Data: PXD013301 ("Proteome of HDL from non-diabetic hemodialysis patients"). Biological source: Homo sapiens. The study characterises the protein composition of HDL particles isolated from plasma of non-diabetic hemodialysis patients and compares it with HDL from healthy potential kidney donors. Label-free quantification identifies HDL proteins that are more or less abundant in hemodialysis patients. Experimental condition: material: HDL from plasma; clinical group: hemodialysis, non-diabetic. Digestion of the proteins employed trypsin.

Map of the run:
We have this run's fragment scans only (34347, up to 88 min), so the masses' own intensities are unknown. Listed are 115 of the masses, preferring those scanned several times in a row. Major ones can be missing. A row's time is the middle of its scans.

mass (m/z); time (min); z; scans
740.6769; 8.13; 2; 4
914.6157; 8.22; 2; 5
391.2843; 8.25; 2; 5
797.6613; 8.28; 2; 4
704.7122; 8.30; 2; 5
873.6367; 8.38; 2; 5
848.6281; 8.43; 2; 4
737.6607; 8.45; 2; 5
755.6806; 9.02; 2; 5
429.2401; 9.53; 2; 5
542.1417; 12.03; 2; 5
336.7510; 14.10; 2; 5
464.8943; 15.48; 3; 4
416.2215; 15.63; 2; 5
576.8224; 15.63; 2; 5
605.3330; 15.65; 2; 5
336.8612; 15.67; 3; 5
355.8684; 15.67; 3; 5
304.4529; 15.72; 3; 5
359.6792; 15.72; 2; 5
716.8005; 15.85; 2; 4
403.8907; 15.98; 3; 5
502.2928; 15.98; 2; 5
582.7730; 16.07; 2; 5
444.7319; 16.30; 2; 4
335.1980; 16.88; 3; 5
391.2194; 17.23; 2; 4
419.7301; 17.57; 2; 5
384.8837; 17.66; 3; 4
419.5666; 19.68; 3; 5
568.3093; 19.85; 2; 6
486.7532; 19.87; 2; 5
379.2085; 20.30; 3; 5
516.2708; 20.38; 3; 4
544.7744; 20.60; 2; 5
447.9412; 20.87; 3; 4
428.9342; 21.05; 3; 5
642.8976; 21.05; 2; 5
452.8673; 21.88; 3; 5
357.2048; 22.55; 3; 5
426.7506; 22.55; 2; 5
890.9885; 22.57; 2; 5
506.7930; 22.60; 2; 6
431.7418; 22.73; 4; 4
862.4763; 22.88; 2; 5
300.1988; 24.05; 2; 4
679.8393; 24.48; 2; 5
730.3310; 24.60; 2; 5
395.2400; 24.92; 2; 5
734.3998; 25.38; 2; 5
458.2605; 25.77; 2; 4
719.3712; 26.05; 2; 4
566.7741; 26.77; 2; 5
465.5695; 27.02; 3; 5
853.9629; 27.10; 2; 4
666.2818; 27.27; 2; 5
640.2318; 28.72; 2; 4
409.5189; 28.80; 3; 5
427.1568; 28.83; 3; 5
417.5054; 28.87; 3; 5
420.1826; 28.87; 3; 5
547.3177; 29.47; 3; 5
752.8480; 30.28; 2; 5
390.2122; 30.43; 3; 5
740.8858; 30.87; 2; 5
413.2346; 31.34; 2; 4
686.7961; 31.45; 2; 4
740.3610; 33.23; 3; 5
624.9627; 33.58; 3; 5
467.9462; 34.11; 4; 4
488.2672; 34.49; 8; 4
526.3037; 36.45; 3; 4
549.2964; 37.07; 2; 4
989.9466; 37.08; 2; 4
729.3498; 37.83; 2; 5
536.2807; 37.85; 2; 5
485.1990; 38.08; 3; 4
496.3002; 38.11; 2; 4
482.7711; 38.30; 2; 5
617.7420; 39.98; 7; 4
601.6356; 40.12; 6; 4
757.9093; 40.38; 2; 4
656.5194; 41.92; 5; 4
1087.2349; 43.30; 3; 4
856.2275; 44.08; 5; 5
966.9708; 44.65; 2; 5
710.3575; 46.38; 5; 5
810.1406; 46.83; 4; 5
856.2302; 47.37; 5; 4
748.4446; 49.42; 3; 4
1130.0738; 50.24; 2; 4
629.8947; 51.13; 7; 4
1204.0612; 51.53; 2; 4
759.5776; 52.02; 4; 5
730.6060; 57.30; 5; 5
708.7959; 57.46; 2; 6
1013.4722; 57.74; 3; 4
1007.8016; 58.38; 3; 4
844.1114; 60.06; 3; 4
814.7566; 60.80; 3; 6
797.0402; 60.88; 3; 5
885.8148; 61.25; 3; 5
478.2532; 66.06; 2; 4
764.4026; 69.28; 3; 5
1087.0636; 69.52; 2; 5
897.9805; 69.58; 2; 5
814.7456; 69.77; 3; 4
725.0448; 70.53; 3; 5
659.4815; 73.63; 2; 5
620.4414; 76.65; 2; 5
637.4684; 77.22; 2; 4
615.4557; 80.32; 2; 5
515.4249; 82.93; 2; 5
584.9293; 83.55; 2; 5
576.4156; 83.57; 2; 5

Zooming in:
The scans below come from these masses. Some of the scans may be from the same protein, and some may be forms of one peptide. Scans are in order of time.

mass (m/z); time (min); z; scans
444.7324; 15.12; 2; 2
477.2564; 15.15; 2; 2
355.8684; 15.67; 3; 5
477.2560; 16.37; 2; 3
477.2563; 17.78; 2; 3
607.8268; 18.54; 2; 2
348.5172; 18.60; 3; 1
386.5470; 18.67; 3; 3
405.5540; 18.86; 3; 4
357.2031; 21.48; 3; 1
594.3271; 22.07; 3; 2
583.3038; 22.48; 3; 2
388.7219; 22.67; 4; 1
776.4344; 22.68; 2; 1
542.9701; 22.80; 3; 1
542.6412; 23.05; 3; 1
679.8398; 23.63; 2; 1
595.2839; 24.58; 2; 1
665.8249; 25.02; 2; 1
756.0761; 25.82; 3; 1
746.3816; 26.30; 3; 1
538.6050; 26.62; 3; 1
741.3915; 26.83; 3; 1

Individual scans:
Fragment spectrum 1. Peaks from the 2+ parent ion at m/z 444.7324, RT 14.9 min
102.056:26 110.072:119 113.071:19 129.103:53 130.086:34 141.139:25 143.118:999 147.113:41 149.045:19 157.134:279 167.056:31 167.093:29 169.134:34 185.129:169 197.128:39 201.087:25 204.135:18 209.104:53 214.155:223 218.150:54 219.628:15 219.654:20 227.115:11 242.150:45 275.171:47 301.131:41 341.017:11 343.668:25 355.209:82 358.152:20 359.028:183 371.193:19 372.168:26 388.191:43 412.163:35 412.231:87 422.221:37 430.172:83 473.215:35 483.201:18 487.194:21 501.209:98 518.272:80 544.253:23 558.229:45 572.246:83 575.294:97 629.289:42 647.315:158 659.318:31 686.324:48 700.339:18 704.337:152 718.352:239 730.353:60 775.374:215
Interpreted peaks:
* 147.113 = y1 +K
* 218.150 = y2 +A
* 355.209 = y3 +H
* 518.272 = y4 +Y
* 704.337 = y5 +E[+57.0215]
* 775.374 = y6 +A
* 388.191 = y6 2+
* 185.129 = b2 +LA
* 371.193 = b3 +E[+57.0215]
* 129.103 = y1-H2O
* 130.086 = y1-NH3
* 686.324 = y5-H2O
* 343.668 = y5-H2O 2+
* 157.134 = a2
* 372.168 = YHA internal
* 487.194 = E[+57.0215]YH internal
* 558.229 = AE[+57.0215]YH internal
* 110.072 = immonium H
Interpretation: LAE[+57.0215]YHAK
Reliability: toss-up, 50%
Runners-up: LAEYH[+57.0215]AK [long shot, 20%]
The doubt is over which residue is modified.

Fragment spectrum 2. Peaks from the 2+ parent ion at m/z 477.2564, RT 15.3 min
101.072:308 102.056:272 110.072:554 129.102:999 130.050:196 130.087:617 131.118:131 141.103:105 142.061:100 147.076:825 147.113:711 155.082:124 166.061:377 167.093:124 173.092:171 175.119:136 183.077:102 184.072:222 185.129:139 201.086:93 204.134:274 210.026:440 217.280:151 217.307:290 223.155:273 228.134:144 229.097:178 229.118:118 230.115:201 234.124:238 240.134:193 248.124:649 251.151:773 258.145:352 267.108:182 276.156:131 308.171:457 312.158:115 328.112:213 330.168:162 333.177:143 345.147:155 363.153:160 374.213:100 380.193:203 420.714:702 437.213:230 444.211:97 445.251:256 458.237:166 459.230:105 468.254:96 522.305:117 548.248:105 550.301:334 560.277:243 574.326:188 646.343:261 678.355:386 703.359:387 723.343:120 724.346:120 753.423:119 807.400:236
Interpreted peaks:
* 147.113 = y1 +K
* 276.156 = y2 +E
* 703.359 = y5 +E[+57.0215]LQ
* 420.714 = y6 2+ +H
* 251.151 = b2 +LH
* 437.213 = b3 +E[+57.0215]
* 550.301 = b4 +L
* 678.355 = b5 +Q
* 807.400 = b6 +E
* 129.102 = y1-H2O
* 130.087 = y1-NH3
* 258.145 = y2-H2O
* 223.155 = a2
* 522.305 = a4
* 468.254 = precursor-H2O 2+
* 101.072 = immonium Q
* 102.056 = immonium E
* 110.072 = immonium H
Interpretation: LHE[+57.0215]LQEK
Reliability: toss-up, 45%

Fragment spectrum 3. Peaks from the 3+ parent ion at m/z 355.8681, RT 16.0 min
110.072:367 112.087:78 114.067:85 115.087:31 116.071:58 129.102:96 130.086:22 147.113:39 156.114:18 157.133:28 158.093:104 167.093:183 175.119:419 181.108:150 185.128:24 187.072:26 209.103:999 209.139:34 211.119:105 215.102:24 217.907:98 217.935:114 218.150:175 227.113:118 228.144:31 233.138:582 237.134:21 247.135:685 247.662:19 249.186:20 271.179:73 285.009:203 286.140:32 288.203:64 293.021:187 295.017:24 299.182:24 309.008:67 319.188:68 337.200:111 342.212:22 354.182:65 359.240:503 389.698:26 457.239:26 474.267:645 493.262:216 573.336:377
Interpreted peaks:
* 175.119 = y1 +R
* 288.203 = y2 +L
* 359.240 = y3 +A
* 474.267 = y4 +D
* 573.336 = y5 +V
* 228.144 = b2 +AR
* 299.182 = b3 +A
* 493.262 = b4 +H[+57.0215]
* 247.135 = b4 2+
* 354.182 = b6 2+ +VD
* 389.698 = b7 2+ +A
* 158.093 = y1-NH3
* 271.179 = y2-NH3
* 342.212 = y3-NH3
* 457.239 = y4-NH3
* 211.119 = b2-NH3
* 157.133 = AL-CO internal
* 185.128 = AL internal
* 187.072 = DA internal
* 215.102 = VD internal
* 286.140 = VDA internal
* 110.072 = immonium H
* 112.087 = immonium R-NH3
Interpretation: ARAH[+57.0215]VDALR
Reliability: very likely, 90%

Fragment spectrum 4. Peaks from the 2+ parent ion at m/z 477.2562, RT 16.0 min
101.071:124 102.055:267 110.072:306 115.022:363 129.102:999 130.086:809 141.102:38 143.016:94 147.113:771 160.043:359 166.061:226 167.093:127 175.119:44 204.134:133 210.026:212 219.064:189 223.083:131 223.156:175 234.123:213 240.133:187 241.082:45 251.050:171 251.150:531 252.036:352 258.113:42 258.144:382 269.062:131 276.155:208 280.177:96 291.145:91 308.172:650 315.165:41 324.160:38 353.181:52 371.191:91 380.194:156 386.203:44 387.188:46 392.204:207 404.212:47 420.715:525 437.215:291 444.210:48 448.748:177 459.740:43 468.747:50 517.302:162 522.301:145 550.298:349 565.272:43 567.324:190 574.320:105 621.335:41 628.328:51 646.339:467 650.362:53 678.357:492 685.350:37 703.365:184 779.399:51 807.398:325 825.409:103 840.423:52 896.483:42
Interpreted peaks:
* 147.113 = y1 +K
* 276.155 = y2 +E
* 404.212 = y3 +Q
* 517.302 = y4 +L
* 646.339 = y5 +E
* 840.423 = y6 +H[+57.0215]
* 420.715 = y6 2+
* 308.172 = b2 +LH[+57.0215]
* 437.215 = b3 +E
* 550.298 = b4 +L
* 678.357 = b5 +Q
* 807.398 = b6 +E
* 129.102 = y1-H2O
* 130.086 = y1-NH3
* 258.144 = y2-H2O
* 386.203 = y3-H2O
* 387.188 = y3-NH3
* 628.328 = y5-H2O
* 315.165 = y5-NH3 2+
* 280.177 = a2
* 522.301 = a4
* 650.362 = a5
* 779.399 = a6
* 468.747 = precursor-NH3 2+
* 353.181 = ELQ-H2O internal
* 371.191 = ELQ internal
* 565.272 = H[+57.0215]ELQ internal
* 101.071 = immonium Q
* 102.055 = immonium E
* 110.072 = immonium H
Interpretation: LH[+57.0215]ELQEK
Reliability: likely, 70%

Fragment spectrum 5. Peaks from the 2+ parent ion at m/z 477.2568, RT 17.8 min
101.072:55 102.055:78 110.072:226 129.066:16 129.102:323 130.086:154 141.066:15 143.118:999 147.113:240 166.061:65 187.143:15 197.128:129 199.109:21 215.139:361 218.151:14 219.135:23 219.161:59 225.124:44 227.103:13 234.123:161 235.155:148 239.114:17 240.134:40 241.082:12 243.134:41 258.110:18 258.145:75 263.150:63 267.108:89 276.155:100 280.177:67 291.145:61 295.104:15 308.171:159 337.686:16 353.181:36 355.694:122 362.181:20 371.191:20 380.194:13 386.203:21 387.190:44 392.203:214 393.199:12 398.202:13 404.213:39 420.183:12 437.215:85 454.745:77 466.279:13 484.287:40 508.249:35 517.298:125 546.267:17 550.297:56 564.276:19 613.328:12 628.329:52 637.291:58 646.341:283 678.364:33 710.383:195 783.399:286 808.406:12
Interpreted peaks:
* 147.113 = y1 +K
* 276.155 = y2 +E
* 404.213 = y3 +Q
* 517.298 = y4 +L
* 646.341 = y5 +E
* 783.399 = y6 +H
* 392.203 = y6 2+
* 308.171 = b2 +[+57.0215]-LH
* 437.215 = b3 +E
* 550.297 = b4 +L
* 129.102 = y1-H2O
* 130.086 = y1-NH3
* 258.145 = y2-H2O
* 386.203 = y3-H2O
* 387.190 = y3-NH3
* 628.329 = y5-H2O
* 143.118 = a1
* 280.177 = a2
* 215.139 = EL-CO internal
* 225.124 = EL-H2O internal
* 239.114 = HE-CO internal
* 243.134 = EL internal
* 258.110 = QE internal
* 267.108 = HE internal
* 353.181 = ELQ-H2O internal
* 362.181 = HEL-H2O internal
* 371.191 = ELQ internal
* 380.194 = HEL internal
* 508.249 = HELQ internal
* 101.072 = immonium Q
* 102.055 = immonium E
* 110.072 = immonium H
Interpretation: [+57.0215]-LHELQEK
Reliability: very likely, 85%

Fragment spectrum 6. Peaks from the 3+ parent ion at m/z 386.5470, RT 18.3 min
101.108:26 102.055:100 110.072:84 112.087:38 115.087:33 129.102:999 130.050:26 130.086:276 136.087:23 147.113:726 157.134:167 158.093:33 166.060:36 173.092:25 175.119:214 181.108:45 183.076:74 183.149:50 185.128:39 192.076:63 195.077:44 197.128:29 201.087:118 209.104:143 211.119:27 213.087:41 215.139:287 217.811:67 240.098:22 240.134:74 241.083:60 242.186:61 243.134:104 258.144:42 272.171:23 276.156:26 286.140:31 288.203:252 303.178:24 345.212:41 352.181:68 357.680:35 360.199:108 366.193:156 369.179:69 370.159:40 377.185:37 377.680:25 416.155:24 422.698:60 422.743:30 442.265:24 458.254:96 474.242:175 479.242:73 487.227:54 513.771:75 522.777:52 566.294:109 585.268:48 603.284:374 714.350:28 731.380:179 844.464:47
Interpreted peaks:
* 175.119 = y1 +R
* 303.178 = y3 +GA
* 360.199 = y4 +G
* 474.242 = y5 +N
* 603.284 = y6 +E
* 731.380 = y7 +K
* 366.193 = y7 2+
* 844.464 = y8 +L
* 458.254 = y9 2+ +A
* 522.777 = y10 2+ +E
* 243.134 = b2 +LE
* 158.093 = y1-NH3
* 585.268 = y6-H2O
* 714.350 = y7-NH3
* 357.680 = y7-NH3 2+
* 513.771 = y10-H2O 2+
* 215.139 = a2
* 442.265 = EALK internal
* 101.108 = immonium K
* 102.055 = immonium E
* 112.087 = immonium R-NH3
Interpretation: LEALKENGGAR
Reliability: near certain, 99%

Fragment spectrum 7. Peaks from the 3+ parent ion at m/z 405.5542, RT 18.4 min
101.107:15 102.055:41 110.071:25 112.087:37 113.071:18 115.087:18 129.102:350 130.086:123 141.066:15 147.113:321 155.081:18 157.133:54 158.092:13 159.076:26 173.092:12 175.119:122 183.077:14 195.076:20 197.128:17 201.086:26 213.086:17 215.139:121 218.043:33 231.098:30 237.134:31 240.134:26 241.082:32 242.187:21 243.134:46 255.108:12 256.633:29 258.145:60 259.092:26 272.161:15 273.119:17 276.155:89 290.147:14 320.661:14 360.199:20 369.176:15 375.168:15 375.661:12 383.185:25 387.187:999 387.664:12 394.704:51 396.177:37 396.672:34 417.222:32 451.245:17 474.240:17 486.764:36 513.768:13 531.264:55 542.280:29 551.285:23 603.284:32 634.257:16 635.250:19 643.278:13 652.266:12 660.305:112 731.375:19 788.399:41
Interpreted peaks:
* 175.119 = y1 +R
* 360.199 = y4 +GGA
* 474.240 = y5 +N
* 660.305 = y6 +E[+57.0215]
* 788.399 = y7 +K
* 394.704 = y7 2+
* 451.245 = y8 2+ +L
* 486.764 = y9 2+ +A
* 551.285 = y10 2+ +E
* 243.134 = b2 +LE
* 158.092 = y1-NH3
* 643.278 = y6-NH3
* 542.280 = y10-H2O 2+
* 215.139 = a2
* 101.107 = immonium K
* 102.055 = immonium E
* 112.087 = immonium R-NH3
Interpretation: LEALKE[+57.0215]NGGAR
Reliability: long shot, 30%

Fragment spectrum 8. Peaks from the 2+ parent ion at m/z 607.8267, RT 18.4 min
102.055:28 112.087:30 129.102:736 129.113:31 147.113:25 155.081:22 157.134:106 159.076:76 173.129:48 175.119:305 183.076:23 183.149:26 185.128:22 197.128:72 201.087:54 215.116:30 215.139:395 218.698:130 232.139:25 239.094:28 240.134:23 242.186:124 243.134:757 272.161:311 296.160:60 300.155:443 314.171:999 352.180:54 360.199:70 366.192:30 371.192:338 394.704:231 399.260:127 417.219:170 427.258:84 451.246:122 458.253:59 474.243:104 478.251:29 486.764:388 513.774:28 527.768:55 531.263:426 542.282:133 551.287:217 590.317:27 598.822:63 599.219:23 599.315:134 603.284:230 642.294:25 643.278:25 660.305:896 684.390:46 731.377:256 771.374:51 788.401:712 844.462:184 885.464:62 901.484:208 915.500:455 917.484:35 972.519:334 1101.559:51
Interpreted peaks: no assignments
Interpretation: unassigned

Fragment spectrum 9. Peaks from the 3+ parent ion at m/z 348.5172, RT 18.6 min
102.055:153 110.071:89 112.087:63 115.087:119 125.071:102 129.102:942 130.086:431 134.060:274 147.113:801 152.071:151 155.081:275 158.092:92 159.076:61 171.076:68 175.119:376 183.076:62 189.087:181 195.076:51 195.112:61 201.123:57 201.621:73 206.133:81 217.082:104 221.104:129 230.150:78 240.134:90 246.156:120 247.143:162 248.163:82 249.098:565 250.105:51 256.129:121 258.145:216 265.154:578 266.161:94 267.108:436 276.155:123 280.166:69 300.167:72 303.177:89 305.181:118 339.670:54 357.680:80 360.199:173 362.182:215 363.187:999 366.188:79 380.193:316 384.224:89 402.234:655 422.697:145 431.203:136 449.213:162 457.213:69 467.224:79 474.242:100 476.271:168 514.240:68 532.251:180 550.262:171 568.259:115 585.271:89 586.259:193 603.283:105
Interpreted peaks:
* 147.113 = y1 +K
* 276.155 = y2 +E
* 363.187 = y3 +S
* 476.271 = y4 +L
* 267.108 = b2 +EH
* 134.060 = b2 2+
* 380.193 = b3 +L
* 467.224 = b4 +S
* 129.102 = y1-H2O
* 130.086 = y1-NH3
* 258.145 = y2-H2O
* 249.098 = b2-H2O
* 362.182 = b3-H2O
* 550.262 = b5-H2O
* 102.055 = a1
* 171.076 = ST-H2O internal
* 189.087 = ST internal
* 201.123 = LS internal
* 217.082 = SE internal
* 110.071 = immonium H
Interpretation: EHLSTLSEK
Reliability: near certain, 99%

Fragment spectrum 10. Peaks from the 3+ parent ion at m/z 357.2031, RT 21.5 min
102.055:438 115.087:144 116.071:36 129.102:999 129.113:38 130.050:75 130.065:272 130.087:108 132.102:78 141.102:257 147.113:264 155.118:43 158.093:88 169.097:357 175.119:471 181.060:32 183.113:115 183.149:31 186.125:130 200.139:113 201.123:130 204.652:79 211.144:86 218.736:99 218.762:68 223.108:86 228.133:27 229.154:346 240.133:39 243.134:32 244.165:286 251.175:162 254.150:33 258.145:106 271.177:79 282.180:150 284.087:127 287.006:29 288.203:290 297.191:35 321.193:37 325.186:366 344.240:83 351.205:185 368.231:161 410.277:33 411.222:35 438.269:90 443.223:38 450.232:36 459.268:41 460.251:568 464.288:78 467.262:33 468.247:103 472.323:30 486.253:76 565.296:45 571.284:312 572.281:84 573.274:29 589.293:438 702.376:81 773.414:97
Interpreted peaks:
* 175.119 = y1 +R
* 288.203 = y2 +L
* 460.251 = y3 +D[+57.0215]
* 589.293 = y4 +E
* 702.376 = y5 +L
* 773.414 = y6 +A
* 200.139 = b2 +AK
* 297.191 = b3 +P
* 368.231 = b4 +A
* 158.093 = y1-NH3
* 271.177 = y2-NH3
* 443.223 = y3-NH3
* 571.284 = y4-H2O
* 183.113 = b2-NH3
* 464.288 = b5-NH3
* 351.205 = precursor-H2O 3+
* 282.180 = PAL internal
* 410.277 = KPAL internal
* 411.222 = PALE internal
* 102.055 = immonium E
* 129.113 = immonium R
Interpretation: AKPALED[+57.0215]LR
Reliability: toss-up, 40%

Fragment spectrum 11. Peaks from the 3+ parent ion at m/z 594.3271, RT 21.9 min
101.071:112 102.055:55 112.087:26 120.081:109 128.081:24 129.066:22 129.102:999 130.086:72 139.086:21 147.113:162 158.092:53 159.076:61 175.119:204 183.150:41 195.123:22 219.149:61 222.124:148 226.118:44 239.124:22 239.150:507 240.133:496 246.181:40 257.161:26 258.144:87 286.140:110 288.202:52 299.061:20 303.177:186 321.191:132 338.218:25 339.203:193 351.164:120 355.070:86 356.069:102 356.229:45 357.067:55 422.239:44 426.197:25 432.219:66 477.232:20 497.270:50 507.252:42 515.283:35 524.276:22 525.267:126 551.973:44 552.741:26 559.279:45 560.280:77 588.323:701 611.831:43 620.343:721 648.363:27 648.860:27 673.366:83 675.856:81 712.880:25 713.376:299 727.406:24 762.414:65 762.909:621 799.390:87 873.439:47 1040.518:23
Interpreted peaks:
* 175.119 = y1 +R
* 303.177 = y3 +GA
* 432.219 = y4 +E
* 560.280 = y5 +Q
* 673.366 = y6 +L
* 873.439 = y8 +AE
* 620.343 = y11 2+ +PLR
* 713.376 = y12 2+ +E[+57.0215]
* 762.909 = y13 2+ +V
* 257.161 = b2 +QK
* 356.229 = b3 +V
* 158.092 = y1-NH3
* 611.831 = y11-NH3 2+
* 239.150 = b2-H2O
* 240.133 = b2-NH3
* 120.081 = b2-H2O 2+
* 338.218 = b3-H2O
* 339.203 = b3-NH3
* 525.267 = b4-NH3
* 101.071 = a1
* 588.323 = precursor-H2O 3+
* 129.066 = GA internal
* 258.144 = VE[+57.0215]-CO internal
* 286.140 = VE[+57.0215] internal
* 102.055 = immonium E
* 112.087 = immonium R-NH3
Interpretation: QKVE[+57.0215]PLRAELQEGAR
Reliability: likely, 75%

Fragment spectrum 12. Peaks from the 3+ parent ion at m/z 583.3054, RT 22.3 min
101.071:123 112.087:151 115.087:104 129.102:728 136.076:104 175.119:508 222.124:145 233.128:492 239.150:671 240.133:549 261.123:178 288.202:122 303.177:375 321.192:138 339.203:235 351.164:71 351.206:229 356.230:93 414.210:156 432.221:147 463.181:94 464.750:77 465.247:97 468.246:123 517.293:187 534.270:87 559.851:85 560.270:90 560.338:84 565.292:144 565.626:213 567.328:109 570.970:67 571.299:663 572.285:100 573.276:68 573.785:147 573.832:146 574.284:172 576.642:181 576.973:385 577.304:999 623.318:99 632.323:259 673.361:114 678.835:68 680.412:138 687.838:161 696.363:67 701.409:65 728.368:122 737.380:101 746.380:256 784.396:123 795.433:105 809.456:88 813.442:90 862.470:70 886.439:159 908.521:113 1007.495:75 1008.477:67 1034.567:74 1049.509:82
Interpreted peaks:
* 175.119 = y1 +R
* 303.177 = y3 +GA
* 432.221 = y4 +E
* 673.361 = y6 +LQ
* 746.380 = y13 2+
* 356.230 = b3 +QKV
* 414.210 = y4-H2O
* 784.396 = y7-H2O
* 687.838 = y12-H2O 2+
* 737.380 = y13-H2O 2+
* 239.150 = b2-H2O
* 240.133 = b2-NH3
* 339.203 = b3-NH3
* 464.750 = b8-H2O 2+
* 465.247 = b8-NH3 2+
* 101.071 = a1
* 577.304 = precursor-H2O 3+
* 567.328 = PLRAE internal
* 680.412 = PLRAEL internal
* 112.087 = immonium R-NH3
Interpretation: QKVEPLRAELQEGAR, carrying an aluminium ion in place of three protons (+23.958 Da) at an undetermined site
Reliability: very likely, 90%

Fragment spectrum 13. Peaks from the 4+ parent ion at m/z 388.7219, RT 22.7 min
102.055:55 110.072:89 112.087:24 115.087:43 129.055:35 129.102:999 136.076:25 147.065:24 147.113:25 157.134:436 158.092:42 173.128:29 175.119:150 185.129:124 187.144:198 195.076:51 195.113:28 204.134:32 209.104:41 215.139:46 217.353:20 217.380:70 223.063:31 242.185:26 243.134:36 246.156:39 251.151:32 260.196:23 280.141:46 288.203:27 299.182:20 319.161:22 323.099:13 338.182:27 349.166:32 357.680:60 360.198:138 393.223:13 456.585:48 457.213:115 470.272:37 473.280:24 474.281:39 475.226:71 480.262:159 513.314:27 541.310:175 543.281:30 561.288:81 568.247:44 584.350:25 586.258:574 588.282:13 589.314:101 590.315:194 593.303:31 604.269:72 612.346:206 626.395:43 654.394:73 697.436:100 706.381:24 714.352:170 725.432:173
Interpreted peaks:
* 175.119 = y1 +R
* 246.156 = y2 +A
* 360.198 = y4 +GG
* 457.213 = y5 +N[-17.0265]
* 586.258 = y6 +E
* 714.352 = y7 +K
* 357.680 = y7 2+
* 456.585 = y13 3+
* 480.262 = y14 3+ +A
* 185.129 = b2 +LA
* 654.394 = b6
* 725.432 = b7 +A
* 158.092 = y1-NH3
* 568.247 = y6-H2O
* 349.166 = y7-NH3 2+
* 157.134 = a2
* 626.395 = a6
* 697.436 = a7
* 215.139 = LE-CO internal
* 242.185 = LK internal
* 243.134 = LE internal
* 299.182 = AAR internal
* 470.272 = ARLE internal
* 102.055 = immonium E
* 112.087 = immonium R-NH3
Interpretation: LAARLEALKEN[-17.0265]GGAR
Reliability: likely, 75%

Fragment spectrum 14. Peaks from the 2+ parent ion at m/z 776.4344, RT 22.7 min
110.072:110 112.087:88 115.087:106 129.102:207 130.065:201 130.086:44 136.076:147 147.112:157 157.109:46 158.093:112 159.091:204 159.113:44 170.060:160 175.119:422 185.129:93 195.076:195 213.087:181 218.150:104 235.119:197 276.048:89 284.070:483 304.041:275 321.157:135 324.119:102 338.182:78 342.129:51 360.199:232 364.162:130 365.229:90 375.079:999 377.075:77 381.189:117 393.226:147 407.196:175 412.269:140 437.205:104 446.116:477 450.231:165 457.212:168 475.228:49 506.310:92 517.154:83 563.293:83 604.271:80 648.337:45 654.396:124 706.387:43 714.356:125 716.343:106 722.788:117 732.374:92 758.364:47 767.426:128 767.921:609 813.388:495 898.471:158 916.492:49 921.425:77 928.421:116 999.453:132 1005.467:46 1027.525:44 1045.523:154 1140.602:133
Interpreted peaks:
* 175.119 = y1 +R
* 360.199 = y4 +GGA
* 457.212 = y5 +N[-17.0265]
* 714.356 = y7 +KE
* 898.471 = y9 +AL
* 1027.525 = y10 +E
* 1140.602 = y11 +L
* 185.129 = b2 +LA
* 412.269 = b4 +AR
* 654.396 = b6 +LE
* 157.109 = y1-H2O
* 158.093 = y1-NH3
* 767.426 = precursor-H2O 2+
* 767.921 = precursor-NH3 2+
* 112.087 = immonium R-NH3
Interpretation: LAARLEALKEN[-17.0265]GGAR
Reliability: likely, 75%

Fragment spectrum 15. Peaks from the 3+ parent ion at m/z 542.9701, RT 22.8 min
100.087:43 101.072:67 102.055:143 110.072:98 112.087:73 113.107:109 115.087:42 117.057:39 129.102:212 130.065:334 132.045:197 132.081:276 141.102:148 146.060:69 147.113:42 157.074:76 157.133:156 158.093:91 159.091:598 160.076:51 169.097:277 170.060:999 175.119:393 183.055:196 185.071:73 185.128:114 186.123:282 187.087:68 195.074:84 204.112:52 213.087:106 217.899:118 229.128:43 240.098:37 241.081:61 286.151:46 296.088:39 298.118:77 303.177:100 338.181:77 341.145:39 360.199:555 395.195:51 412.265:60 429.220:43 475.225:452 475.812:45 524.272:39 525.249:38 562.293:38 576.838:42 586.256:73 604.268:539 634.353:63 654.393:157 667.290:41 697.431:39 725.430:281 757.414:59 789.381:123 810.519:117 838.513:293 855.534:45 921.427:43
Against scan 6, this peptide measures about 469.27 Da heavier. The peaks in common include that scan's y1, y3 and y4. Moved by the same mass, divided by the ion's charge: that scan's y10 2+ to 757.414 (y14 2+ here).
Interpreted peaks:
* 175.119 = y1 +R
* 303.177 = y3 +GA
* 360.199 = y4 +G
* 789.381 = y7 +K[+58.0055]EN
* 395.195 = y7 2+
* 757.414 = y14 2+
* 185.128 = b2 +LA
* 412.265 = b4 +AR
* 654.393 = b6 +LE
* 725.430 = b7 +A
* 838.513 = b8 +L
* 634.353 = b11 2+ +K[+58.0055]EN
* 158.093 = y1-NH3
* 229.128 = y2-NH3
* 286.151 = y3-NH3
* 586.256 = y6-NH3
* 157.133 = a2
* 697.431 = a7
* 810.519 = a8
* 102.055 = immonium E
* 112.087 = immonium R-NH3
Interpretation: LAARLEALK[+58.0055]ENGGAR
Reliability: likely, 75%

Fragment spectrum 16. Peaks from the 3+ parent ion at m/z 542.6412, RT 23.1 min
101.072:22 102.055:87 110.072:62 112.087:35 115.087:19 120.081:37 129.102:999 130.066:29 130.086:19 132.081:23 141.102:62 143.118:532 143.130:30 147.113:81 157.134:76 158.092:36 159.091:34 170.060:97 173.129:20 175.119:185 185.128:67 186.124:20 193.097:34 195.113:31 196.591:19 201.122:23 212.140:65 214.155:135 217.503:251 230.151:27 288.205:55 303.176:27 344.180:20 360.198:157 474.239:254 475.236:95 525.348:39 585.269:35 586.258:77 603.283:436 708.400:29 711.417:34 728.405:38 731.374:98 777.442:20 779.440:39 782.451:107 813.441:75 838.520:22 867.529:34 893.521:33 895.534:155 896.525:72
Against scan 6, the neutral mass is about 468.28 Da heavier. Shared peaks include that scan's y1, y3, y4, y5, y6 and y7. Shifted by that mass: that scan's b2 to 711.417 (b6 here).
Interpreted peaks:
* 175.119 = y1 +R
* 303.176 = y3 +GA
* 360.198 = y4 +G
* 474.239 = y5 +N
* 603.283 = y6 +E
* 731.374 = y7 +K
* 185.128 = b2 +LA
* 525.348 = b5 +ARL
* 711.417 = b6 +E[+57.0215]
* 782.451 = b7 +A
* 895.534 = b8 +L
* 158.092 = y1-NH3
* 585.269 = y6-H2O
* 586.258 = y6-NH3
* 157.134 = a2
* 102.055 = immonium E
* 112.087 = immonium R-NH3
Interpretation: LAARLE[+57.0215]ALKENGGAR
Reliability: toss-up, 60%
Runners-up: [+57.0215]-LAARLEALKENGGAR [long shot, 25%]
The doubt is over which residue is modified.

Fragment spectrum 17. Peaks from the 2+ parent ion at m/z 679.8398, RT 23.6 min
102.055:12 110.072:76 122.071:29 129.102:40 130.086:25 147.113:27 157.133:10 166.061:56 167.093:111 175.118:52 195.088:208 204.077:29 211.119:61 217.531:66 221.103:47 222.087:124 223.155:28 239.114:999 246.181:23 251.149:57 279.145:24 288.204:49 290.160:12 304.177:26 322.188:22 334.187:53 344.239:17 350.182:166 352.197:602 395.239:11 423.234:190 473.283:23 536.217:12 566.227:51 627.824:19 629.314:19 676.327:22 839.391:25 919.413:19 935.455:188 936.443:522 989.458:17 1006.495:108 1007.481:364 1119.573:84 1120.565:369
Interpreted peaks:
* 175.118 = y1 +R
* 288.204 = y2 +L
* 676.327 = y5 +SDE[+57.0215]
* 839.391 = y6 +Y
* 936.443 = y7 +P
* 1007.481 = y8 +A
* 1120.565 = y9 +L
* 629.314 = y10 2+ +H
* 239.114 = b2 +TH
* 352.197 = b3 +L
* 423.234 = b4 +A
* 919.413 = y7-NH3
* 989.458 = y8-H2O
* 221.103 = b2-H2O
* 334.187 = b3-H2O
* 211.119 = a2
* 395.239 = a4
* 223.155 = HL-CO internal
* 251.149 = HL internal
* 322.188 = HLA internal
* 110.072 = immonium H
Interpretation: THLAPYSDE[+57.0215]LR
Reliability: toss-up, 45%
Runners-up: THLAPYSD[+57.0215]ELR [long shot, 30%]
The doubt is over which residue is modified.

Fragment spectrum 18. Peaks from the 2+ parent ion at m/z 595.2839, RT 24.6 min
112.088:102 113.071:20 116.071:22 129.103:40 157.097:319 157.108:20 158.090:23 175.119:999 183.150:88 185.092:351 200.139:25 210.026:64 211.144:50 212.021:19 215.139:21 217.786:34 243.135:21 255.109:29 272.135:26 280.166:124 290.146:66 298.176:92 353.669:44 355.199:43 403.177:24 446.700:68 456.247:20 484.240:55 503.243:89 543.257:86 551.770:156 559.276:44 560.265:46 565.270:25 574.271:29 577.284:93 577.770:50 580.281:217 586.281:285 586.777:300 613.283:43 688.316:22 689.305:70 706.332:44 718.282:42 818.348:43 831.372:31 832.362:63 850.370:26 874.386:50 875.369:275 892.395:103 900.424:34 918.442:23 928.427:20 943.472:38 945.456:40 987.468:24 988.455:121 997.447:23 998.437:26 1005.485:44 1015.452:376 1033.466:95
Interpreted peaks:
* 175.119 = y1 +R
* 290.146 = y2 +D
* 577.284 = y4 +MR
* 706.332 = y5 +E
* 353.669 = y5 2+
* 892.395 = y7 +GE
* 446.700 = y7 2+
* 1005.485 = y8 +L
* 503.243 = y8 2+
* 551.770 = y9 2+ +P
* 185.092 = b2 +SP
* 298.176 = b3 +L
* 355.199 = b4 +G
* 484.240 = b5 +E
* 613.283 = b6 +E
* 900.424 = b8 +MR
* 1015.452 = b9 +D
* 157.108 = y1-H2O
* 158.090 = y1-NH3
* 272.135 = y2-H2O
* 559.276 = y4-H2O
* 560.265 = y4-NH3
* 688.316 = y5-H2O
* 689.305 = y5-NH3
* 818.348 = y6-NH3
* 874.386 = y7-H2O
* 875.369 = y7-NH3
* 987.468 = y8-H2O
* 988.455 = y8-NH3
* 543.257 = y9-NH3 2+
* 280.166 = b3-H2O
* 997.447 = b9-H2O
* 157.097 = a2
* 456.247 = a5
* 586.281 = precursor-H2O 2+
* 586.777 = precursor-NH3 2+
* 183.150 = PL-CO internal
* 211.144 = PL internal
* 403.177 = MRD internal
* 112.088 = immonium R-NH3
Interpretation: SPLGEEMRDR
Reliability: near certain, 99%

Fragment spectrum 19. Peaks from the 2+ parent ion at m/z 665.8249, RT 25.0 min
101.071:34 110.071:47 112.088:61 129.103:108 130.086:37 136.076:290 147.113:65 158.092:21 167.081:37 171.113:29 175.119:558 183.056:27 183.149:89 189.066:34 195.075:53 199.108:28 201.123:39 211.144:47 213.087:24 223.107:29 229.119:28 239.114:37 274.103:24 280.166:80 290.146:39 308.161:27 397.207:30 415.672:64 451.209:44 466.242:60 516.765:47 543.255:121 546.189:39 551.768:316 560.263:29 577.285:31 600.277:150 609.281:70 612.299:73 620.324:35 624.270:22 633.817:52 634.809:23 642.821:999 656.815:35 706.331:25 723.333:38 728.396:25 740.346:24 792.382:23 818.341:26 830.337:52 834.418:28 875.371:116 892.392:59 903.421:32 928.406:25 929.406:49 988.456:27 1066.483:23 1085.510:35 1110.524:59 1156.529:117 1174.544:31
Relative to scan 18, this peptide measures about 141.08 Da heavier. The peaks in common include that scan's y1, y2, y4, y5, y7 and y9 2+. Shifted by that mass: that scan's b9 to 1156.529 (b10 here).
Interpreted peaks:
* 175.119 = y1 +R
* 290.146 = y2 +D
* 577.285 = y4 +MR
* 706.331 = y5 +E
* 892.392 = y7 +GE
* 551.768 = y9 2+ +PL
* 609.281 = y10 2+ +S[+27.9949]
* 229.119 = b2 +LS[+27.9949]
* 1156.529 = b10
* 158.092 = y1-NH3
* 560.263 = y4-NH3
* 818.341 = y6-NH3
* 875.371 = y7-NH3
* 988.456 = y8-NH3
* 1085.510 = y9-NH3
* 543.255 = y9-NH3 2+
* 600.277 = y10-H2O 2+
* 308.161 = b3-H2O
* 201.123 = a2
* 656.815 = precursor-H2O 2+
* 397.207 = PLGE internal
* 112.088 = immonium R-NH3
Interpretation: LS[+27.9949]PLGEEMRDR
Reliability: very likely, 85%

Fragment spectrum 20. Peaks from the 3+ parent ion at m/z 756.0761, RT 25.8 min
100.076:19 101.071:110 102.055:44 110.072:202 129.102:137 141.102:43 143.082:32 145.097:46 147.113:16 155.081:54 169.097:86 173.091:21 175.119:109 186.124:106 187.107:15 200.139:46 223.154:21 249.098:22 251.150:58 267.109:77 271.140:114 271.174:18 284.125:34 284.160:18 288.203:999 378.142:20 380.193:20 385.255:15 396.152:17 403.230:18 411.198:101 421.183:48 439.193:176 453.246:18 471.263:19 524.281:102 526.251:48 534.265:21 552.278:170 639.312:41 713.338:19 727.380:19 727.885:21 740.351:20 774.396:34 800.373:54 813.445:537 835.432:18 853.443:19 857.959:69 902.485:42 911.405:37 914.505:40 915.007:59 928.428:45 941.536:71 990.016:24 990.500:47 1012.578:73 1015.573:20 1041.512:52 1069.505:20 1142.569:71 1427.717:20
Interpreted peaks:
* 175.119 = y1 +R
* 288.203 = y2 +L
* 403.230 = y3 +D
* 813.445 = y7
* 941.536 = y8 +K
* 1012.578 = y9 +A
* 857.959 = y15 2+
* 914.505 = y16 2+ +L
* 173.091 = b2 +AT
* 439.193 = b4 +EH
* 552.278 = b5 +L
* 639.312 = b6 +S
* 740.351 = b7 +T
* 853.443 = b8 +L
* 1069.505 = b10 +SE
* 727.380 = b13 2+ +K[+57.0215]AK
* 990.016 = b18 2+
* 271.174 = y2-NH3
* 155.081 = b2-H2O
* 284.125 = b3-H2O
* 421.183 = b4-H2O
* 534.265 = b5-H2O
* 835.432 = b8-H2O
* 526.251 = b10-H2O 2+
* 145.097 = a2
* 411.198 = a4
* 524.281 = a5
* 141.102 = PA-CO internal
* 169.097 = PA internal
* 200.139 = AK internal
* 223.154 = HL-CO internal
* 249.098 = EH-H2O internal
* 251.150 = HL internal
* 267.109 = EH internal
* 380.193 = EHL internal
* 385.255 = K[+57.0215]AK internal
* 102.055 = immonium E
* 110.072 = immonium H
* 727.885 = b13 2+ 13C
* 915.007 = y16 2+ 13C
Interpretation: ATEHLSTLSEK[+57.0215]AKPALEDLR
Reliability: likely, 75%
Runners-up: ATEHLSTLSE[+57.0215]KAKPALEDLR [long shot, 15%]
The doubt is over which residue is modified.

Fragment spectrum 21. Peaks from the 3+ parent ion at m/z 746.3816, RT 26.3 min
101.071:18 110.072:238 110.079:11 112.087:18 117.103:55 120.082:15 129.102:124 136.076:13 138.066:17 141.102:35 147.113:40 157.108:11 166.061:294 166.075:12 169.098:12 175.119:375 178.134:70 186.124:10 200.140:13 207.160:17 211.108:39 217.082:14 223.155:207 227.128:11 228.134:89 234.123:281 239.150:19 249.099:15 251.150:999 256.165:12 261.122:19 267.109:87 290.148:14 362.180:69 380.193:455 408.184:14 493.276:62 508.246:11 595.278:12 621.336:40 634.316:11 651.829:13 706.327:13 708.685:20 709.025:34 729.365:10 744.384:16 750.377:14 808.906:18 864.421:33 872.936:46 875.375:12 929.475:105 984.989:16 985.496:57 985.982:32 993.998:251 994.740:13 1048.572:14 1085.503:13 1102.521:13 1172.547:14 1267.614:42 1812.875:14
Relative to scan 18, this peptide measures about 1047.57 Da heavier. Shared peaks include that scan's y1, y2 and y5.
Interpreted peaks:
* 175.119 = y1 +R
* 290.148 = y2 +D
* 706.327 = y5 +EMR
* 1102.521 = y9
* 651.829 = y11 2+ +LS
* 744.384 = y12 2+ +K[+57.0215]
* 808.906 = y13 2+ +E
* 872.936 = y14 2+ +Q
* 929.475 = y15 2+ +L
* 993.998 = y16 2+ +E
* 708.685 = y17 3+ +H
* 251.150 = b2 +LH
* 380.193 = b3 +E
* 493.276 = b4 +L
* 621.336 = b5 +Q
* 750.377 = b6 +E
* 1048.572 = b8 +K[+57.0215]L
* 157.108 = y1-H2O
* 1085.503 = y9-NH3
* 864.421 = y14-NH3 2+
* 984.989 = y16-H2O 2+
* 362.180 = b3-H2O
* 223.155 = a2
* 249.099 = HE-H2O internal
* 267.109 = HE internal
* 101.071 = immonium Q
* 110.072 = immonium H
* 112.087 = immonium R-NH3
* 709.025 = y17 3+ 13C
Interpretation: LHELQEK[+57.0215]LSPLGEEMRDR
Reliability: very likely, 90%

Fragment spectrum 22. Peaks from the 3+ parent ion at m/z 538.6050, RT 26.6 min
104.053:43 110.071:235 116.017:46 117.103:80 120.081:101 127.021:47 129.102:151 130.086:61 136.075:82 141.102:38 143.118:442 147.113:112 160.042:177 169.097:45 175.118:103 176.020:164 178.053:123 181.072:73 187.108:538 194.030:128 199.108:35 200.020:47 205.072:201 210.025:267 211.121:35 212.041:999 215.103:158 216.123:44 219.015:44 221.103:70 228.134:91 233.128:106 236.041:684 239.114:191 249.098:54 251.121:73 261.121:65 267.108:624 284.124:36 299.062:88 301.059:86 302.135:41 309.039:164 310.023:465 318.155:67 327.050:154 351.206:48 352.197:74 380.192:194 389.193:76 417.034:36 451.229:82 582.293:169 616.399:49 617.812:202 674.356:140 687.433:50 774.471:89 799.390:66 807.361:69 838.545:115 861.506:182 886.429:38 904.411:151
Interpreted peaks:
* 175.118 = y1 +R
* 351.206 = y5 2+
* 582.293 = y9 2+
* 617.812 = y10 2+ +A
* 674.356 = y11 2+ +L
* 267.108 = b2 +T[+27.9949]H
* 380.192 = b3 +L
* 451.229 = b4 +A
* 886.429 = y7-NH3
* 249.098 = b2-H2O
* 239.114 = a2
* 352.197 = a3
* 110.071 = immonium H
* 136.075 = immonium Y
Interpretation: T[+27.9949]HLAPYSDELRQR
Reliability: long shot, 30%
Runners-up: [+27.9949]-THLAPYSDELRQR [long shot, 5%]
The doubt is over which residue is modified.

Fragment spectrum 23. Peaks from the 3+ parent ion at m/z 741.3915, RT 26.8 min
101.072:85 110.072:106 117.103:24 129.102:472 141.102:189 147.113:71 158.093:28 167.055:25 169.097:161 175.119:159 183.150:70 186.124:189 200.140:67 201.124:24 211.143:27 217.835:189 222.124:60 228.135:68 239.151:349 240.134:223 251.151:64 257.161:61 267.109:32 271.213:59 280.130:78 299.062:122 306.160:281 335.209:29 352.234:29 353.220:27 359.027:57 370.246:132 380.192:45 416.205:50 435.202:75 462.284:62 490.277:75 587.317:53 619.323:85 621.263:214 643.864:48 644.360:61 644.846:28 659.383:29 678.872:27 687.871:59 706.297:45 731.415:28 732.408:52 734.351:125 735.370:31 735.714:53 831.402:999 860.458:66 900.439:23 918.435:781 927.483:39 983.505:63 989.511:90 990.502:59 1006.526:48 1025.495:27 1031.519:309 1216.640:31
Interpreted peaks:
* 175.119 = y1 +R
* 306.160 = y2 +M
* 435.202 = y3 +E
* 621.263 = y5 +GE
* 734.351 = y6 +L
* 831.402 = y7 +P
* 416.205 = y7 2+
* 918.435 = y8 +S
* 1031.519 = y9 +L
* 1216.640 = y10 +K[+57.0215]
* 983.505 = y16 2+
* 257.161 = b2 +QK
* 370.246 = b3 +L
* 1006.526 = b8
* 158.093 = y1-NH3
* 239.151 = b2-H2O
* 240.134 = b2-NH3
* 352.234 = b3-H2O
* 353.220 = b3-NH3
* 490.277 = b4-NH3
* 619.323 = b5-NH3
* 731.415 = b6-H2O
* 732.408 = b6-NH3
* 860.458 = b7-NH3
* 989.511 = b8-NH3
* 587.317 = b9-H2O 2+
* 643.864 = b10-H2O 2+
* 644.360 = b10-NH3 2+
* 687.871 = b11-NH3 2+
* 101.072 = a1
* 735.714 = precursor-NH3 3+
* 183.150 = PL-CO internal
* 201.124 = LS internal
* 211.143 = PL internal
* 251.151 = LH internal
* 267.109 = HE internal
* 380.192 = LHE internal
* 110.072 = immonium H
Interpretation: QKLHELQEK[+57.0215]LSPLGEEMR
Reliability: very likely, 90%

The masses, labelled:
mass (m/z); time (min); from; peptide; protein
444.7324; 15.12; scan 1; LAE[+57.0215]YHAK (uncertain); APOA1, if the peptide is right
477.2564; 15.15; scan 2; LHE[+57.0215]LQEK (only a guess); APOA1, if the peptide is right
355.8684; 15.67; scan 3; ARAH[+57.0215]VDALR; APOA1
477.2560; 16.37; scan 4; LH[+57.0215]ELQEK (uncertain); APOA1, if the peptide is right
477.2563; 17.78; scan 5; [+57.0215]-LHELQEK; APOA1
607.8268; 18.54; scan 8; unknown; -
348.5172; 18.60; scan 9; EHLSTLSEK; APOA1
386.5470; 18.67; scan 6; LEALKENGGAR; APOA1
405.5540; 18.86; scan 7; LEALKE[+57.0215]NGGAR (only a guess); APOA1, if the peptide is right
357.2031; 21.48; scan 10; AKPALED[+57.0215]LR (only a guess); APOA1, if the peptide is right
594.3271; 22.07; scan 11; QKVE[+57.0215]PLRAELQEGAR (uncertain); APOA1, if the peptide is right
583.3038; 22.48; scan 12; QKVEPLRAELQEGAR, carrying an aluminium ion in place of three protons (+23.958 Da) at an undetermined site; APOA1
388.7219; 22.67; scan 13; LAARLEALKEN[-17.0265]GGAR (uncertain); APOA1, if the peptide is right
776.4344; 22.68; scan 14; LAARLEALKEN[-17.0265]GGAR (uncertain); APOA1, if the peptide is right
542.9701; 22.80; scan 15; LAARLEALK[+58.0055]ENGGAR (uncertain); APOA1, if the peptide is right
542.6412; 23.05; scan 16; LAARLE[+57.0215]ALKENGGAR (site uncertain); APOA1
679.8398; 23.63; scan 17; THLAPYSDE[+57.0215]LR (only a guess); APOA1, if the peptide is right
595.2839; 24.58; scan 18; SPLGEEMRDR; APOA1
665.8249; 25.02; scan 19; LS[+27.9949]PLGEEMRDR; APOA1
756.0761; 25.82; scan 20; ATEHLSTLSEK[+57.0215]AKPALEDLR (site uncertain); APOA1
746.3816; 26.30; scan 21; LHELQEK[+57.0215]LSPLGEEMRDR; APOA1
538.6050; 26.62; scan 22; T[+27.9949]HLAPYSDELRQR (only a guess); APOA1, if the peptide is right
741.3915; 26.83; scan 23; QKLHELQEK[+57.0215]LSPLGEEMR; APOA1

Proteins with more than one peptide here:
- Scans 3, 5, 6, 9, 12, 16, 18, 19, 20, 21 and 23: 11 peptides of Apolipoprotein A-I (APOA1, P02647). These scans cover residues 141-184, 198-212 and 220-239 of its 267 residues. Scans 1, 2, 4, 7, 10, 11, 13, 14, 15, 17 and 22 may belong here too.